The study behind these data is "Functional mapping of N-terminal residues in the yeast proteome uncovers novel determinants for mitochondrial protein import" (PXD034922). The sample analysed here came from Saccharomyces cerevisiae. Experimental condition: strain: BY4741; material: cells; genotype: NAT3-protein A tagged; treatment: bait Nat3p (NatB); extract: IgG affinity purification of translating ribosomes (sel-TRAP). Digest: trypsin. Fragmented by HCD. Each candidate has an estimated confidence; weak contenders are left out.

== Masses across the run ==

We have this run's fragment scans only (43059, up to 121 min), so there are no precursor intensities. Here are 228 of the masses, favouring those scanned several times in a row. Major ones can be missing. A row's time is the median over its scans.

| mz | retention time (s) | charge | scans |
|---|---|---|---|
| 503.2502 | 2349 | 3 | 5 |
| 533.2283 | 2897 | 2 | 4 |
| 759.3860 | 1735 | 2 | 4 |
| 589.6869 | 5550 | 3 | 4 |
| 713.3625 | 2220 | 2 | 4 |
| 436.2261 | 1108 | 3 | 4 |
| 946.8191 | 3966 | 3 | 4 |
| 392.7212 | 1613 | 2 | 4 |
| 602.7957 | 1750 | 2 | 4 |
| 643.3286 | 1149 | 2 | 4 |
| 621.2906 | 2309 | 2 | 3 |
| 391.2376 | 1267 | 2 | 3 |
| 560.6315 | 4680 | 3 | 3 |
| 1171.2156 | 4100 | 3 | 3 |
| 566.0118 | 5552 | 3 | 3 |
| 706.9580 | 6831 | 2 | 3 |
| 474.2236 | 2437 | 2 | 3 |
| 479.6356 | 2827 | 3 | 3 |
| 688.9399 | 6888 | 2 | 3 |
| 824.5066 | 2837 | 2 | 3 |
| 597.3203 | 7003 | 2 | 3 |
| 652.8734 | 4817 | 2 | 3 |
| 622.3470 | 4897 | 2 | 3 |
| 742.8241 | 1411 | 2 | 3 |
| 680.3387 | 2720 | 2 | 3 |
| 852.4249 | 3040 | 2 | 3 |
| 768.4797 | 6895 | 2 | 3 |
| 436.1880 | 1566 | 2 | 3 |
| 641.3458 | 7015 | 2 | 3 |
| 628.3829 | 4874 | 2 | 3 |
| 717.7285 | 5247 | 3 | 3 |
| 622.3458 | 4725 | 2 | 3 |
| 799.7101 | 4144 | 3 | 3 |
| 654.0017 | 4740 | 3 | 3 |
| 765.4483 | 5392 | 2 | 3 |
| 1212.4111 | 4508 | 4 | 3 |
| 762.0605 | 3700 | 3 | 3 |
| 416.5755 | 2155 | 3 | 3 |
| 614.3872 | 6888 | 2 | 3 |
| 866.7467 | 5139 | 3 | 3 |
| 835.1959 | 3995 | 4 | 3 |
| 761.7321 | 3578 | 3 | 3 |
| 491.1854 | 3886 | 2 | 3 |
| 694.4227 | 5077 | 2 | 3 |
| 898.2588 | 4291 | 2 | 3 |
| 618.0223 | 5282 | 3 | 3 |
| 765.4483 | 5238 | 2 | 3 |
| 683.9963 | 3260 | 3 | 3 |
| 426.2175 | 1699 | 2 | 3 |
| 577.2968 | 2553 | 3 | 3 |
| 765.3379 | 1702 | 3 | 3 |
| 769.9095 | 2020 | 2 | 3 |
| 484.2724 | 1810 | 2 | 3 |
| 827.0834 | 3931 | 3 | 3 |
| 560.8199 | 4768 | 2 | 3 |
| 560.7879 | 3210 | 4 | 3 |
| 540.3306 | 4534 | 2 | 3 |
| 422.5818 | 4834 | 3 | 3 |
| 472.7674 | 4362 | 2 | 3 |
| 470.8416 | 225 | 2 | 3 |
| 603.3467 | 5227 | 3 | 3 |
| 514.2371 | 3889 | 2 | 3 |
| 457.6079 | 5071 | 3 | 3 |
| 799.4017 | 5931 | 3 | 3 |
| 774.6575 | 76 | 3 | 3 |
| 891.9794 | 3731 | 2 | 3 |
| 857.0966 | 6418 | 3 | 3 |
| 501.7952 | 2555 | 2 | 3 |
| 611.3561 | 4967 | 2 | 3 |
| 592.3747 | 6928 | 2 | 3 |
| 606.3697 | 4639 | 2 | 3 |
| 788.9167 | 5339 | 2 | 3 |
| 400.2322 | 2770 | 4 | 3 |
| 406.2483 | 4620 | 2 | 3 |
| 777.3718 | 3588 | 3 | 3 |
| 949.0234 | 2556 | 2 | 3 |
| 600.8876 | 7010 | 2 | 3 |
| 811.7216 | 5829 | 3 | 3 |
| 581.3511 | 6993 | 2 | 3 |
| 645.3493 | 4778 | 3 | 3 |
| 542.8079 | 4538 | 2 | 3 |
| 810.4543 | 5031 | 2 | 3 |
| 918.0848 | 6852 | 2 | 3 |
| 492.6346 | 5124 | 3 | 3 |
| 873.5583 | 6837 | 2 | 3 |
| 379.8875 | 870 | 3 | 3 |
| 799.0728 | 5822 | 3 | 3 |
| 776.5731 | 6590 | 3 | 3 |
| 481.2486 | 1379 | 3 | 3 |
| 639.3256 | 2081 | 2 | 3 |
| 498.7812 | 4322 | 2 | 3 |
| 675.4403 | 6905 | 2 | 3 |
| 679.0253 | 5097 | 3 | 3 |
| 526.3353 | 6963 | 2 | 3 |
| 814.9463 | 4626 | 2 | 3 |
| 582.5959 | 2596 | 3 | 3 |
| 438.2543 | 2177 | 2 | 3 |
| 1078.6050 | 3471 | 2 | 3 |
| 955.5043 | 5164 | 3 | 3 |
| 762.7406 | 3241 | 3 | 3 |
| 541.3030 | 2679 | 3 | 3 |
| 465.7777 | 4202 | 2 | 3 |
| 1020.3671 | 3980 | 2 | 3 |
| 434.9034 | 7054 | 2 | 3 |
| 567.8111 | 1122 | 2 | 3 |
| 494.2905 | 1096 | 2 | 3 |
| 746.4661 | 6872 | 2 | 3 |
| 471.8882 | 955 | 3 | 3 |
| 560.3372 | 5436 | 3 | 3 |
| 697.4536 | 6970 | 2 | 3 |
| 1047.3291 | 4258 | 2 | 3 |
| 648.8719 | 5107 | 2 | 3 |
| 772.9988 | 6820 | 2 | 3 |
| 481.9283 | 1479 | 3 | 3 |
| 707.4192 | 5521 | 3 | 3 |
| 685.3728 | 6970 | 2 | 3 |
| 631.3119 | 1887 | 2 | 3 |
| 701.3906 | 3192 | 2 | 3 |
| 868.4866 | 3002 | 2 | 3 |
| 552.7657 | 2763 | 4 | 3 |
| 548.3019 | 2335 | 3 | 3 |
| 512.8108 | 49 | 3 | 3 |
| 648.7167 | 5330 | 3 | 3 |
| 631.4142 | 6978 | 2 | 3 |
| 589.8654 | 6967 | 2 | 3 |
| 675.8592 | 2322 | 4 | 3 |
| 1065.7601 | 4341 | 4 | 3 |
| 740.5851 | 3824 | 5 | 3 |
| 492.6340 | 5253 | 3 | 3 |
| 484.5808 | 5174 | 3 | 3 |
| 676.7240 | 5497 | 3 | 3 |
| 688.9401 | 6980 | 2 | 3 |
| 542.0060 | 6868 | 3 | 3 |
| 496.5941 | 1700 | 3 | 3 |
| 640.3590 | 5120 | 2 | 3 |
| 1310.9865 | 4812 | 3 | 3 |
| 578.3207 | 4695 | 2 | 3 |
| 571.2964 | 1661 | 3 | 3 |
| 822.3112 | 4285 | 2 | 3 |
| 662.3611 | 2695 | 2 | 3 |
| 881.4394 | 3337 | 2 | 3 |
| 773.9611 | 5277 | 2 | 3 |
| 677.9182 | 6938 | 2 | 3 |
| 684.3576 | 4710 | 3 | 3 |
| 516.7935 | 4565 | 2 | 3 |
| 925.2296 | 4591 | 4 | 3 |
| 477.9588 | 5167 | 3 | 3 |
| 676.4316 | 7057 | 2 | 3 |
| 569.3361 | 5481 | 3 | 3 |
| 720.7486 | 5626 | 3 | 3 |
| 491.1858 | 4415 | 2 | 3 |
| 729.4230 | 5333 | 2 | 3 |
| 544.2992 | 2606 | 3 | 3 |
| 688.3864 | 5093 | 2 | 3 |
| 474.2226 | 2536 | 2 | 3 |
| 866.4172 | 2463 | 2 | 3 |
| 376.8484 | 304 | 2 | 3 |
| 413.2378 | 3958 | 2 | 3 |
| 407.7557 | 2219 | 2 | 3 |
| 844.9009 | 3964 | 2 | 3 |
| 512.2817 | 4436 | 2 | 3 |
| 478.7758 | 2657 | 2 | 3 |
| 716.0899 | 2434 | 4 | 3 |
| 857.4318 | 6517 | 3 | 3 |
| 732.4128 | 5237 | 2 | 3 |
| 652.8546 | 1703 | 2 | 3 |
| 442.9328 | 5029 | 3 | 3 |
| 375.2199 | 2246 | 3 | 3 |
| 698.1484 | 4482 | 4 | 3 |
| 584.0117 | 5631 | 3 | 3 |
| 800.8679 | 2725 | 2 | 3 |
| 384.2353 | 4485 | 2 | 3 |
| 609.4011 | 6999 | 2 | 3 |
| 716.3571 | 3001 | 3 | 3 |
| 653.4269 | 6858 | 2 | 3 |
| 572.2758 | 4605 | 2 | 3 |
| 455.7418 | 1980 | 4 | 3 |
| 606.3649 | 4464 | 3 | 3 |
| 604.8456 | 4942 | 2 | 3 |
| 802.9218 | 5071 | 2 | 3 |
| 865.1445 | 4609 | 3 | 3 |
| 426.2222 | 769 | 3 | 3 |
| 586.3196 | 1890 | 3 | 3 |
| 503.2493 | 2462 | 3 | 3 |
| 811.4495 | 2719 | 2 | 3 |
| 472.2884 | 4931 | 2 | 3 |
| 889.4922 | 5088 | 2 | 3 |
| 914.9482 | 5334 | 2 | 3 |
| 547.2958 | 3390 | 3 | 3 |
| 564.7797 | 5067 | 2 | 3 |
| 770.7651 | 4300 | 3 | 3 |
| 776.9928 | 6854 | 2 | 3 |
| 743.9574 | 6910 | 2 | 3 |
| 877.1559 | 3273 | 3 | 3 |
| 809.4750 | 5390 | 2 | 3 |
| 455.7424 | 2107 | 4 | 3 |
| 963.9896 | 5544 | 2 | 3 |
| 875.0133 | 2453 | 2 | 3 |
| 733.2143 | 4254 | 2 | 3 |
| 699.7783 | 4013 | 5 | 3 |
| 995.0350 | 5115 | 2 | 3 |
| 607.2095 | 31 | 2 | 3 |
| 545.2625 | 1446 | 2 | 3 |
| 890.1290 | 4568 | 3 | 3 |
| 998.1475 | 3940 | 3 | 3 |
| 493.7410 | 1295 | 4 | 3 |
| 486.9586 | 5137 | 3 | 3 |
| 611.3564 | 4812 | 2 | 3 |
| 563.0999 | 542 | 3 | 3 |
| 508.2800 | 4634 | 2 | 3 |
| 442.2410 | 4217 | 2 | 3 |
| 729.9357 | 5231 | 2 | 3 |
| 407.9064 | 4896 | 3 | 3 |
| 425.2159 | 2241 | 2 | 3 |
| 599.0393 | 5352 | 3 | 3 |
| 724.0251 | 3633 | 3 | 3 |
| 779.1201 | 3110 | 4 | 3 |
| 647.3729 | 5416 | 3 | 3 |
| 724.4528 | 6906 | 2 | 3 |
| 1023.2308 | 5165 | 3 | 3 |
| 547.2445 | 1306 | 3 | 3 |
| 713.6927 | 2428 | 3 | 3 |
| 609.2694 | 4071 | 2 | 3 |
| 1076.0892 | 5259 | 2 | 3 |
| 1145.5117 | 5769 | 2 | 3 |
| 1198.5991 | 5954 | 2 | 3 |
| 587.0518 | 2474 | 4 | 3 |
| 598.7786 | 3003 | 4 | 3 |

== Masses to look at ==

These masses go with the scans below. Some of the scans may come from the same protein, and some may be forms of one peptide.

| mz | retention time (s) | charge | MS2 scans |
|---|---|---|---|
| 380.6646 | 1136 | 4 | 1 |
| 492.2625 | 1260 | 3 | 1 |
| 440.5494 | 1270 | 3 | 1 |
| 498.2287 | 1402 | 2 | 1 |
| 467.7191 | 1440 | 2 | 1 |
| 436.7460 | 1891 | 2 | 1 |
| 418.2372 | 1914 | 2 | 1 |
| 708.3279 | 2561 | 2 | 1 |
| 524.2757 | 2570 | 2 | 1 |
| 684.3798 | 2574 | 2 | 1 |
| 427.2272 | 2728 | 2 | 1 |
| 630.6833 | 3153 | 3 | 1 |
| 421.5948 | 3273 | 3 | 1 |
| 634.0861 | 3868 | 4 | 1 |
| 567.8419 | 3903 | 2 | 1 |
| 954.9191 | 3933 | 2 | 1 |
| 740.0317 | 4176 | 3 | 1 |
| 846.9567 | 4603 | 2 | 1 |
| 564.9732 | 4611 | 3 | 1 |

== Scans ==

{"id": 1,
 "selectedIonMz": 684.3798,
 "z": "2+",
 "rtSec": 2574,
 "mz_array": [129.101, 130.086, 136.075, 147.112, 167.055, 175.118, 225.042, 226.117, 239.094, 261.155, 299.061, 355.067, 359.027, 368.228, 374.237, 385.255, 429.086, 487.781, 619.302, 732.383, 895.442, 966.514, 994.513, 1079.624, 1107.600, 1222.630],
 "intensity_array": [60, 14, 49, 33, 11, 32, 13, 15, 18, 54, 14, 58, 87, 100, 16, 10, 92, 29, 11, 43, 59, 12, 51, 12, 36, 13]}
Ion assignments:
  147.112 y1+ +K
  261.155 y2+ +N
  374.237 y3+ +L
  619.302 b5+
  732.383 b6+ +I
  895.442 b7+ +Y
  994.513 b8+ +V
  1107.600 b9+ +L
  129.101 y1-H2O+
  130.086 y1-NH3+
  966.514 a8+
  136.075 imm Y
Putative IDs:
  RYMPAIYVLNK - 99%

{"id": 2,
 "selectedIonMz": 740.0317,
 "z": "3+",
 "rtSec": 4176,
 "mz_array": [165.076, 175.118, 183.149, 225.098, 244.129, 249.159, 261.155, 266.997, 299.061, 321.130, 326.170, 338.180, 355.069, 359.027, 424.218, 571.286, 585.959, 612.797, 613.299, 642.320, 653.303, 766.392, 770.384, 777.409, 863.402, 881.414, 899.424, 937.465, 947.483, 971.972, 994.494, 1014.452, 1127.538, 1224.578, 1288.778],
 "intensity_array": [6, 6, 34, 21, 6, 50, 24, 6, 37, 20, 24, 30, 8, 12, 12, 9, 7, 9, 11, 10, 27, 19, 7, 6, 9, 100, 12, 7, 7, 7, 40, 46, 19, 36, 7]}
Ion assignments:
  261.155 y2+ +NK
  424.218 y3+ +Y
  571.286 y4+ +F
  642.320 y5+ +A
  770.384 y6+ +Q
  899.424 y7+ +E
  1014.452 y8+ +D
  1127.538 y9+ +L
  1224.578 y10+ +P
  612.797 y10++
  225.098 b2+ +SH
  338.180 b3+ +L
  653.303 b5+ +WE
  766.392 b6+ +I
  881.414 b7+ +D
  994.494 b8+ +I
  244.129 y2-NH3+
  863.402 b7-H2O+
  326.170 int(DIP)
  613.299 y10++ M+1
Putative IDs:
  SHLWEIDIPLDEQAFYNK - 99%

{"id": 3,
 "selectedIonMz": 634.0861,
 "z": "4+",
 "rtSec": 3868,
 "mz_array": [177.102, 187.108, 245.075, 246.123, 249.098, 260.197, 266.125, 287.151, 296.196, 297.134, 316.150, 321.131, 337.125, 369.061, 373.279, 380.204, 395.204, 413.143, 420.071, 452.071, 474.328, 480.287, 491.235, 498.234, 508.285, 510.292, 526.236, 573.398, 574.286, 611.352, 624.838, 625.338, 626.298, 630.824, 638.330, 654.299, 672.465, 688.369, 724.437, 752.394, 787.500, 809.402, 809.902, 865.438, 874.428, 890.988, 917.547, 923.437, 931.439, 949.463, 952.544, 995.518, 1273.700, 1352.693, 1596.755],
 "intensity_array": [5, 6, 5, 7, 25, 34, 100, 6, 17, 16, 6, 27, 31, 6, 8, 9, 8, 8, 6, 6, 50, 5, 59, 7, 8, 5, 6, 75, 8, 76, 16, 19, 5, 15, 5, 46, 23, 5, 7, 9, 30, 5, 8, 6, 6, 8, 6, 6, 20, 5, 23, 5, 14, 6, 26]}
Ion assignments:
  260.197 y2+ +LK
  373.279 y3+ +I
  474.328 y4+ +T
  573.398 y5+ +V
  672.465 y6+ +V
  787.500 y7+ +D
  1273.700 y11+
  890.988 y16++
  266.125 b2+ +HQ
  491.235 b4+ +PQ
  246.123 b4++
  654.299 b5+ +Y
  574.286 b10++
  630.824 b11++ +I
  809.402 b14++ +LED
  931.439 b16++ +ED
  249.098 b2-NH3+
  245.075 int(ED)
  395.204 int(GLSH)
  809.902 b14++ M+1
Putative IDs:
  HQPQYVGLSHILEDEDVVTILK - 99%

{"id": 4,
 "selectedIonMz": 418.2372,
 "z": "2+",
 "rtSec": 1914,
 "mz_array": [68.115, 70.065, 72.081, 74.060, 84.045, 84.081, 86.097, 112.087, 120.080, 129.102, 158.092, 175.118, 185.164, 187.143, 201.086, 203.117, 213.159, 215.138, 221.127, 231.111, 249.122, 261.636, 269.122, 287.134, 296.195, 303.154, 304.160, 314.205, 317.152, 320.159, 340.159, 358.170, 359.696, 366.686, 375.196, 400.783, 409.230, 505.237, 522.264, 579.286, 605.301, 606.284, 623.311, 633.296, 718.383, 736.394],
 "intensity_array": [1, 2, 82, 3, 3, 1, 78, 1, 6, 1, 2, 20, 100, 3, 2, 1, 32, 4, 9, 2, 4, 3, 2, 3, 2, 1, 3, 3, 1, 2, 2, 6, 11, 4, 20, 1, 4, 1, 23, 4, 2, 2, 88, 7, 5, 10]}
Ion assignments:
  175.118 y1+ +R
  304.160 y2+ +E
  375.196 y3+ +A
  522.264 y4+ +F
  261.636 y4++
  623.311 y5+ +T
  736.394 y6+ +L
  213.159 b2+ +VL
  314.205 b3+ +T
  158.092 y1-NH3+
  287.134 y2-NH3+
  358.170 y3-NH3+
  505.237 y4-NH3+
  605.301 y5-H2O+
  606.284 y5-NH3+
  303.154 y5-H2O++
  718.383 y6-H2O+
  359.696 y6-H2O++
  296.195 b3-H2O+
  185.164 a2+
  409.230 prec-H2O++
  187.143 int(LT-CO)
  201.086 int(AE)
  215.138 int(LT)
  221.127 int(TF-CO)
  231.111 int(TF-H2O)
  249.122 int(TF)
  320.159 int(TFA)
  72.081 imm V
  74.060 imm T
  84.045 imm E-H2O
  86.097 imm L/I
  112.087 imm R-NH3
  120.080 imm F
Putative IDs:
  VLTFAER - 99%

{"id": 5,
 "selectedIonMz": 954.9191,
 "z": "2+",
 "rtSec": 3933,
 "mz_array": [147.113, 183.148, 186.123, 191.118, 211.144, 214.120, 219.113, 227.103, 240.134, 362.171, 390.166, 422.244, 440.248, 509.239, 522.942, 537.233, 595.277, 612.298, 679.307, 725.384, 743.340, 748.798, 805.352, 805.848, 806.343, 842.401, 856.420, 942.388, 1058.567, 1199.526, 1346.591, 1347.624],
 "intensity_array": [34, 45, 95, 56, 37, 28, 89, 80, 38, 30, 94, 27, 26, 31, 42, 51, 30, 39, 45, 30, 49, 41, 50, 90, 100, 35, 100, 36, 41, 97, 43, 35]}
Ion assignments:
  147.113 y1+ +K
  595.277 y5+
  942.388 y8+ +ESM
  1199.526 y11+ +GSL
  1346.591 y12+ +F
  219.113 b2+ +AF
  191.118 a2+
Putative IDs:
  AFESQFGSLESMGFEDK - 90%

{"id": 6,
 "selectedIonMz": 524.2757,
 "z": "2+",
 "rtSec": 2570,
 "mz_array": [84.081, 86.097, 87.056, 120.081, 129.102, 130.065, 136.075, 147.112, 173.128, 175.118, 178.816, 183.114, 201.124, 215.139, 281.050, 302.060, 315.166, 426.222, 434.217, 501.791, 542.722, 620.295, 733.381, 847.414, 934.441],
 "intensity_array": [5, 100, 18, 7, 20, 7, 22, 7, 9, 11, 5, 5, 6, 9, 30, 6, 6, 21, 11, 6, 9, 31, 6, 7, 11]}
Ion assignments:
  175.118 y1+ +R
  434.217 y3+ +MQ
  620.295 y4+ +W
  733.381 y5+ +I
  847.414 y6+ +N
  934.441 y7+ +S
  201.124 b2+ +LS
  315.166 b3+ +N
  183.114 b2-H2O+
  173.128 a2+
  86.097 imm L/I
  87.056 imm N
Putative IDs:
  LSNIWMQR - 99%

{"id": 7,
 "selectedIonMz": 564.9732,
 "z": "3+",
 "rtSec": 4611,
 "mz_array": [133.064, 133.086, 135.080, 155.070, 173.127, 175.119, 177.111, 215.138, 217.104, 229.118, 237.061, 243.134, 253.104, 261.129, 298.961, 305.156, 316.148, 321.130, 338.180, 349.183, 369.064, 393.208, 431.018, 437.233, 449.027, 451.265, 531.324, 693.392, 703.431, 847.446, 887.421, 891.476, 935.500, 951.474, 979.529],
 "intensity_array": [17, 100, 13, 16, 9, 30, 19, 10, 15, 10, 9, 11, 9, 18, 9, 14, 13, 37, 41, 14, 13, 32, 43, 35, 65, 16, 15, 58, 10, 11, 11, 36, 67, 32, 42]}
Ion assignments:
  175.119 y1+ +R
  338.180 y2+ +Y
  451.265 y3+ +L
  693.392 y5+ +EL
  229.118 b2+ +ID
  316.148 b3+ +S
  887.421 b8+
Putative IDs:
  IDSLSIEELELLYR - 99%

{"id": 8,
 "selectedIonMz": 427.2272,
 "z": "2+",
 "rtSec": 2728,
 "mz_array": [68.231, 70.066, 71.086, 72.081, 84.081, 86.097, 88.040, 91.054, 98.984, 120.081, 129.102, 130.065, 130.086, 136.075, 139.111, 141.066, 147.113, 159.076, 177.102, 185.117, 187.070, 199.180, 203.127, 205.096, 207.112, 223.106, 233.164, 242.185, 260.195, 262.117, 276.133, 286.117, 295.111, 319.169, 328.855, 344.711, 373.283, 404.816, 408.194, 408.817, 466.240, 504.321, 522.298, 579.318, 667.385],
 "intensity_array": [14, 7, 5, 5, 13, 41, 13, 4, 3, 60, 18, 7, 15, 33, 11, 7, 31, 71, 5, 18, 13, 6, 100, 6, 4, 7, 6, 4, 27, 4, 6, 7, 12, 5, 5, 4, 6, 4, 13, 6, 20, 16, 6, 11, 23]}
Ion assignments:
  147.113 y1+ +K
  260.195 y2+ +I
  373.283 y3+ +L
  504.321 y4+ +M
  667.385 y5+ +Y
  187.070 b2+ +DA
  129.102 y1-H2O+
  130.086 y1-NH3+
  242.185 y2-H2O+
  88.040 a1+
  159.076 a2+
  295.111 int(YM)
  408.194 int(YML)
  84.081 imm K-NH3
  86.097 imm L/I
  136.075 imm Y
Putative IDs:
  DAYMLIK - 99%

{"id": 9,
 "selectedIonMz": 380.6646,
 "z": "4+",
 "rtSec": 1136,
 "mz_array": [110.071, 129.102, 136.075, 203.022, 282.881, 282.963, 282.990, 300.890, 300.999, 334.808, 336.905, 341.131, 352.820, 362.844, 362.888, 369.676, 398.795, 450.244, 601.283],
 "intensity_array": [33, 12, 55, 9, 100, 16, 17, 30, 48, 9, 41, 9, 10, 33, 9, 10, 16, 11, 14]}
Ion assignments:
  601.283 y5+
  369.676 y6++ +H
  110.071 imm H
  136.075 imm Y
Putative IDs:
  NPDEYYHAMHSR - 60%

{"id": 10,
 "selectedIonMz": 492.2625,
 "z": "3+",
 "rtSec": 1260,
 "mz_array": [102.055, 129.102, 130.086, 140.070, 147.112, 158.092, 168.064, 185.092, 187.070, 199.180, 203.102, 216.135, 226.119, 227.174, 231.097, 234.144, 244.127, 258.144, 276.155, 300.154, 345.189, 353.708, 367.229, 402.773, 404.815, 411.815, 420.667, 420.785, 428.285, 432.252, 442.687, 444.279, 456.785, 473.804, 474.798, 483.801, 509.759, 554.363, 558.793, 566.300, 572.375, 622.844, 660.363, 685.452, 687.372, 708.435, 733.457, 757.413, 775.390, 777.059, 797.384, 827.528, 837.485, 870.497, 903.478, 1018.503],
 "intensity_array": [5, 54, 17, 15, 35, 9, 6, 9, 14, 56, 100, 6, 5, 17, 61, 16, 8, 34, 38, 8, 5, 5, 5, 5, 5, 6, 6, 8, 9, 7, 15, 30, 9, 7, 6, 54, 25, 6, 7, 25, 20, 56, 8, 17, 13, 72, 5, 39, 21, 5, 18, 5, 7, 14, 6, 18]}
Ion assignments:
  147.112 y1+ +K
  432.252 y3+ +ER
  660.363 y5+ +EV
  775.390 y6+ +D
  903.478 y7+ +K
  1018.503 y8+ +D
  509.759 y8++
  566.300 y9++ +L
  622.844 y10++ +L
  687.372 y11++ +E
  231.097 b2+ +TE
  129.102 y1-H2O+
  130.086 y1-NH3+
  203.102 a2+
  102.055 imm E
Putative IDs:
  TELLDKDEVERK - 98%
Likely interfering peptide: EGIIKPISK, charge 2, m/z 492.81; its peaks: b2+ 187.070, y2+ 234.144, b3+ 300.154, y4+ 444.279, y5+ 572.375, y6+ 685.452

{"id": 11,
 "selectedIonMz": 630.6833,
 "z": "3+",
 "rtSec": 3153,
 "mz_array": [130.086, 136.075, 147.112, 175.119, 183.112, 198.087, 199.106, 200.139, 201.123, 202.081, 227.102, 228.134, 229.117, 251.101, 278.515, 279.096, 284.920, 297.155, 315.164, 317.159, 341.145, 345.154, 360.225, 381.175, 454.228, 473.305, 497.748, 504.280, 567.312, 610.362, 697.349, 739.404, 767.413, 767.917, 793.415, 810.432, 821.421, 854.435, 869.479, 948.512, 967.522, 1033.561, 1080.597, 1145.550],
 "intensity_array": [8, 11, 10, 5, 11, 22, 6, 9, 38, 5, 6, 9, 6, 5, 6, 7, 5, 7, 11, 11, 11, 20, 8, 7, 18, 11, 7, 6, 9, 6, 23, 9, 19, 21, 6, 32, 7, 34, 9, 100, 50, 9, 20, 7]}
Ion assignments:
  147.112 y1+ +K
  360.225 y3+ +NV
  473.305 y4+ +L
  610.362 y5+ +H
  739.404 y6+ +E
  854.435 y7+ +D
  967.522 y8+ +L
  1080.597 y9+ +L
  767.413 y13++
  229.117 b2+ +DL
  697.349 b6+
  810.432 b7+ +L
  130.086 y1-NH3+
  793.415 b7-NH3+
  567.312 b10-H2O++
  201.123 a2+
  199.106 int(PE-CO)
  200.139 int(NL-CO)
  227.102 int(PE)
  228.134 int(NL)
  341.145 int(PEN)
  454.228 int(PENL)
  767.917 y13++ M+1
Putative IDs:
  DLKPENLLLDEHLNVK - 99%

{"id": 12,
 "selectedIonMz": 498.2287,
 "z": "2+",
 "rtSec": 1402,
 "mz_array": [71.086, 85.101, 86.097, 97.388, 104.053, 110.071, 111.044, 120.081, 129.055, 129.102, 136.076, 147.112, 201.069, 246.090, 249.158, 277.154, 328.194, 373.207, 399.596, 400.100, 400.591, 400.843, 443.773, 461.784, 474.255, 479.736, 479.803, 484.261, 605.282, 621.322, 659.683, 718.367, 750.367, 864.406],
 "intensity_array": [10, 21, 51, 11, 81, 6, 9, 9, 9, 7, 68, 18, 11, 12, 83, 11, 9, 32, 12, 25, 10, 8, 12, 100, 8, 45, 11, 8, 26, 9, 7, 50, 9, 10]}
Ion assignments:
  147.112 y1+ +K
  373.207 y3+ +PE
  474.255 y4+ +T
  621.322 y5+ +F
  750.367 y6+ +E
  864.406 y7+ +N
  246.090 b2+ +MN
  129.102 y1-H2O+
  104.053 imm M
  120.081 imm F
Putative IDs:
  MNEFTPEK - 99%

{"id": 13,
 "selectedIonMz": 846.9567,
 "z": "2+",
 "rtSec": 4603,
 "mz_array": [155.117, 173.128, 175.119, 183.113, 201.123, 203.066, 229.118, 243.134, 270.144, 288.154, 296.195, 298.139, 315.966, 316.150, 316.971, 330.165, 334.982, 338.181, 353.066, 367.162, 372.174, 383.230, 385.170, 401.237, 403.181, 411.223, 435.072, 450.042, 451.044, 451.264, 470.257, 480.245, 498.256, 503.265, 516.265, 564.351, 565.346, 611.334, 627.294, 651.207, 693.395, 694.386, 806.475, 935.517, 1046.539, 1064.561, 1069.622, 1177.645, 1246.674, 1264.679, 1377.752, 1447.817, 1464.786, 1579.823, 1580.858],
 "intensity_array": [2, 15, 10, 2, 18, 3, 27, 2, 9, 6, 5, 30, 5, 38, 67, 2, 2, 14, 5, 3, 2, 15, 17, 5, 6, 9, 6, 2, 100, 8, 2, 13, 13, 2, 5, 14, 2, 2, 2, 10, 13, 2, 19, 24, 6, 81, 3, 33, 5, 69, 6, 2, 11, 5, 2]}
The same neutral mass as scan 7, in a different charge state and at about the same time. Shared peaks include scan 7's b2+, b3+, y1+, y2+, y3+ and y5+.
Ion assignments:
  175.119 y1+ +R
  338.181 y2+ +Y
  451.264 y3+ +L
  564.351 y4+ +L
  693.395 y5+ +E
  806.475 y6+ +L
  935.517 y7+ +E
  1064.561 y8+ +E
  1177.645 y9+ +I
  1264.679 y10+ +S
  1377.752 y11+ +L
  1464.786 y12+ +S
  1579.823 y13+ +D
  229.118 b2+ +ID
  316.150 b3+ +S
  516.265 b5+ +LS
  1046.539 y8-H2O+
  1246.674 y10-H2O+
  298.139 b3-H2O+
  411.223 b4-H2O+
  498.256 b5-H2O+
  611.334 b6-H2O+
  201.123 a2+
  288.154 a3+
  203.066 int(DS)
  243.134 int(IE)
  330.165 int(SIE)
  372.174 int(IEE)
  401.237 int(SLSI)
  403.181 int(DSLS)
Putative IDs:
  IDSLSIEELELLYR - 99%

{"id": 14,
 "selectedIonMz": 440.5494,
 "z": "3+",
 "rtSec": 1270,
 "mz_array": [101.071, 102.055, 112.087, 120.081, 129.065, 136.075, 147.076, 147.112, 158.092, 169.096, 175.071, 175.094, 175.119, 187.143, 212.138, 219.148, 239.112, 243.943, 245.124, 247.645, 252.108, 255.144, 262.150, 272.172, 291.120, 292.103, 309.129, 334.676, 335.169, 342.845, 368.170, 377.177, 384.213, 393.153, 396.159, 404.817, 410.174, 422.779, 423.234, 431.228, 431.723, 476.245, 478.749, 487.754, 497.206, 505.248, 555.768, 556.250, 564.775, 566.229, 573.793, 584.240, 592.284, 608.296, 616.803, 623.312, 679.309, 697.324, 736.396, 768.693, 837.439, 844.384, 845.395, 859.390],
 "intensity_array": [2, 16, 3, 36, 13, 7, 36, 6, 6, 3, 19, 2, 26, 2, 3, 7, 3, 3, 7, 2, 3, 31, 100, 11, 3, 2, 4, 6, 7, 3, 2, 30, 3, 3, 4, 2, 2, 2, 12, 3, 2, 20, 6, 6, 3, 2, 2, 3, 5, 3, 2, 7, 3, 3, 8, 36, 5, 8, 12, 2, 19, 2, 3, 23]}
Ion assignments:
  175.119 y1+ +R
  262.150 y2+ +S
  377.177 y3+ +D
  476.245 y4+ +V
  623.312 y5+ +F
  736.396 y6+ +I
  837.439 y7+ +T
  487.754 y8++ +H
  616.803 y11++ +SGN
  175.071 b2+ +SS
  584.240 b6+
  697.324 b7+ +I
  844.384 b8+ +F
  158.092 y1-NH3+
  245.124 y2-NH3+
  478.749 y8-H2O++
  564.775 y10-NH3++
  566.229 b6-H2O+
  679.309 b7-H2O+
  147.076 a2+
  239.112 int(HT)
  252.108 int(NH)
  309.129 int(GNH)
  396.159 int(SGNH)
  410.174 int(GNHT)
  112.087 imm R-NH3
  120.081 imm F
Putative IDs:
  SSGNHTIFVDSR - 99%

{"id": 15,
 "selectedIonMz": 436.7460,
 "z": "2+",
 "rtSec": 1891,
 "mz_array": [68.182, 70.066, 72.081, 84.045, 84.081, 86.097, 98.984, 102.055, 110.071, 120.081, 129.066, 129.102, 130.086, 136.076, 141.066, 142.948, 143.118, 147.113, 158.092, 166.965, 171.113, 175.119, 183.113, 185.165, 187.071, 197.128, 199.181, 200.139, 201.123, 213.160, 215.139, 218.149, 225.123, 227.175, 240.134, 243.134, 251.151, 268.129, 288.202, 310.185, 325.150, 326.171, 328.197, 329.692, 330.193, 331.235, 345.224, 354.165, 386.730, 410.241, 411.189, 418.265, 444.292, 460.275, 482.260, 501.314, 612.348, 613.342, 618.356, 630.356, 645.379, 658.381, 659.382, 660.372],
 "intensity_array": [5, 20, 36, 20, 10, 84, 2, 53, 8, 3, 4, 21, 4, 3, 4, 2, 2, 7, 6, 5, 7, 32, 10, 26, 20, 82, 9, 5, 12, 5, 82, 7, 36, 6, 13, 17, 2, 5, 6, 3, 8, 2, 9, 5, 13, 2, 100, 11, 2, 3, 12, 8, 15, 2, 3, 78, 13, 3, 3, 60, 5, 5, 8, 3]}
Ion assignments:
  175.119 y1+ +R
  288.202 y2+ +I
  345.224 y3+ +G
  444.292 y4+ +V
  501.314 y5+ +G
  630.356 y6+ +E
  243.134 b2+ +EL
  158.092 y1-NH3+
  328.197 y3-NH3+
  612.348 y6-H2O+
  225.123 b2-H2O+
  354.165 b3-H2O+
  411.189 b4-H2O+
  102.055 a1+
  215.139 a2+
  143.118 int(GI-CO)
  171.113 int(GI)
  187.071 int(EG)
  72.081 imm V
  84.045 imm E-H2O
  86.097 imm L/I
Putative IDs:
  ELEGVGIR - 99%

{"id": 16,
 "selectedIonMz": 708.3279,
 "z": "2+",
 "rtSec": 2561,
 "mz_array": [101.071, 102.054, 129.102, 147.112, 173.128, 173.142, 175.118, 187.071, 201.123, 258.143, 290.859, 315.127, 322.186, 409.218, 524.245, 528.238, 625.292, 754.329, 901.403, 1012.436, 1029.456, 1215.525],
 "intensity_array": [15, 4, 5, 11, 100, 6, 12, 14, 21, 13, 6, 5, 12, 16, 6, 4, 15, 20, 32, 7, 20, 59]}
Ion assignments:
  175.118 y1+ +R
  322.186 y2+ +F
  409.218 y3+ +S
  524.245 y4+ +D
  625.292 y5+ +T
  754.329 y6+ +E
  901.403 y7+ +F
  1029.456 y8+ +Q
  1215.525 y10+ +GE
  201.123 b2+ +TV
  258.143 b3+ +G
  1012.436 y8-NH3+
  173.128 a2+
  187.071 int(GE)
  315.127 int(GEQ)
  101.071 imm Q
  102.054 imm E
Putative IDs:
  TVGEQFETDSFR - 99%

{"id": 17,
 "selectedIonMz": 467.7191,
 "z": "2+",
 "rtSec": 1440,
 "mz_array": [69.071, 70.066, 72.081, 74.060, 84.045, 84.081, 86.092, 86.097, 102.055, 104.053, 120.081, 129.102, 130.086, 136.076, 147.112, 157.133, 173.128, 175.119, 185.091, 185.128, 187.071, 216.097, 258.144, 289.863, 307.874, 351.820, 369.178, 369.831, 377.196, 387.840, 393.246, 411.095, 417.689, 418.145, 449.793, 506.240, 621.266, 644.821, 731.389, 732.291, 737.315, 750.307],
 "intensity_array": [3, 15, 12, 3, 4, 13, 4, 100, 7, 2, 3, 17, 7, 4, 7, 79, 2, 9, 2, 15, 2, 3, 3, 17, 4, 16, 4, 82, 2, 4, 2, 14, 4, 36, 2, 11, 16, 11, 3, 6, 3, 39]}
Ion assignments:
  175.119 y1+ +R
  377.196 y3+ +MA
  506.240 y4+ +E
  621.266 y5+ +D
  750.307 y6+ +E
  185.128 b2+ +AI
  732.291 y6-H2O+
  157.133 a2+
  84.045 imm E-H2O
  86.097 imm L/I
  102.055 imm E
  104.053 imm M
Putative IDs:
  AIEDEMAR - 99%

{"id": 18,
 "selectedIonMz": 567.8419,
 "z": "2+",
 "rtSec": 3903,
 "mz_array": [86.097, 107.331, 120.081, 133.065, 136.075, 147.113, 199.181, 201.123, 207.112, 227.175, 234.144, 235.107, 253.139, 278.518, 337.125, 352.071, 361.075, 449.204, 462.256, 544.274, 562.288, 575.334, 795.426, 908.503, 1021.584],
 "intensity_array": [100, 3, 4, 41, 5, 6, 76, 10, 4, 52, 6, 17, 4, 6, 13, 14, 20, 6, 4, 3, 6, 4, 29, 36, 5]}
Ion assignments:
  147.113 y1+ +K
  234.144 y2+ +S
  462.256 y4+ +DI
  575.334 y5+ +L
  795.426 y7+ +GY
  908.503 y8+ +L
  1021.584 y9+ +L
  227.175 b2+ +LL
  199.181 a2+
  201.123 int(IS)
  449.204 int(GYLD)
  86.097 imm L/I
  136.075 imm Y
Putative IDs:
  LLLGYLDISK - 99%

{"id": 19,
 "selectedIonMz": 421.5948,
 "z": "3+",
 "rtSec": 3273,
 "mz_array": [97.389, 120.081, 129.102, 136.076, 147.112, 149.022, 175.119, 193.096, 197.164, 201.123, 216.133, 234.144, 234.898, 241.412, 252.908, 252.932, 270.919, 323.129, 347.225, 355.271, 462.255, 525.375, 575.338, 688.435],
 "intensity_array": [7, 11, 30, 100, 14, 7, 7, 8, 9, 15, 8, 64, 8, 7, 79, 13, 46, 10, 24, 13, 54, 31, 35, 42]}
Against scan 18, this peptide measures about 128.09 Da heavier. Recurring here: that scan's y1+, y2+, y4+ and y5+. Shifted by that mass: scan 18's b2+ to 355.271 (b3+ here).
Ion assignments:
  147.112 y1+ +K
  234.144 y2+ +S
  347.225 y3+ +I
  462.255 y4+ +D
  575.338 y5+ +L
  355.271 b3+ +KLL
  525.375 b5+ +LG
  688.435 b6+ +Y
  129.102 y1-H2O+
  216.133 y2-H2O+
  201.123 int(IS)
  136.076 imm Y
Putative IDs:
  KLLLGYLDISK - 99%

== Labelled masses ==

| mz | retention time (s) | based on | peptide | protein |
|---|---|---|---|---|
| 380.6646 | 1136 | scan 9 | NPDEYYHAMHSR (uncertain) | UTP11, if the peptide is right |
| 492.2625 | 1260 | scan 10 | TELLDKDEVERK | TIF4631 |
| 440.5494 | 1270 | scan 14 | SSGNHTIFVDSR | UTP11 |
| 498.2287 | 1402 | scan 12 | MNEFTPEK | UTP11 |
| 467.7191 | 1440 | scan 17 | AIEDEMAR | RBG1 |
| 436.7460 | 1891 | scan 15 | ELEGVGIR | RBG1 |
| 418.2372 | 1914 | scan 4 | VLTFAER | TIF4631 |
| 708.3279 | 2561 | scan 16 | TVGEQFETDSFR | TIF4631 |
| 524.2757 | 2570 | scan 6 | LSNIWMQR | SRB2 |
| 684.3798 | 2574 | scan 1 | RYMPAIYVLNK | RBG1 |
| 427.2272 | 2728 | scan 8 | DAYMLIK | SNF1 |
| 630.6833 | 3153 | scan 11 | DLKPENLLLDEHLNVK | SNF1 |
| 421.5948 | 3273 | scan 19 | KLLLGYLDISK | EPS1 |
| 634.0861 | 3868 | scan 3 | HQPQYVGLSHILEDEDVVTILK | RBG1 |
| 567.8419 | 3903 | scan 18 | LLLGYLDISK | EPS1 |
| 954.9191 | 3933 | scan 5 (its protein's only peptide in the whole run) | AFESQFGSLESMGFEDK | FAF1 (rests on one peptide) |
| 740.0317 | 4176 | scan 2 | SHLWEIDIPLDEQAFYNK | RPC37 |
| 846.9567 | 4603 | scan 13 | IDSLSIEELELLYR | RBG1 |
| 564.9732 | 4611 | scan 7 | IDSLSIEELELLYR | RBG1 |

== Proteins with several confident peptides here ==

- Scans 1, 3, 7, 13, 15 and 17: 5 peptides of Ribosome-interacting GTPase 1 (RBG1, P39729). These scans cover residues 10-17, 165-172, 241-265 and 347-368 of its 369 residues.
- Scans 4, 10 and 16: 3 peptides of Eukaryotic initiation factor 4F subunit p150 (TIF4631, P39935). These scans cover residues 297-303, 598-609 and 793-804 of its 952 residues.
- Scans 8 and 11: 2 peptides of Carbon catabolite-derepressing protein kinase (SNF1, P06782). These scans cover residues 177-192 and 381-387 of its 633 residues.
- Scans 12 and 14: 2 peptides of U3 small nucleolar RNA-associated protein 11 (UTP11, P34247). These scans cover residues 129-140 and 143-150 of its 250 residues. Scan 9 may belong here too.
- Scans 18 and 19: 2 peptides of ER-retained PMA1-suppressing protein 1 (EPS1, P40557). These scans cover residues 552-562 of its 701 residues.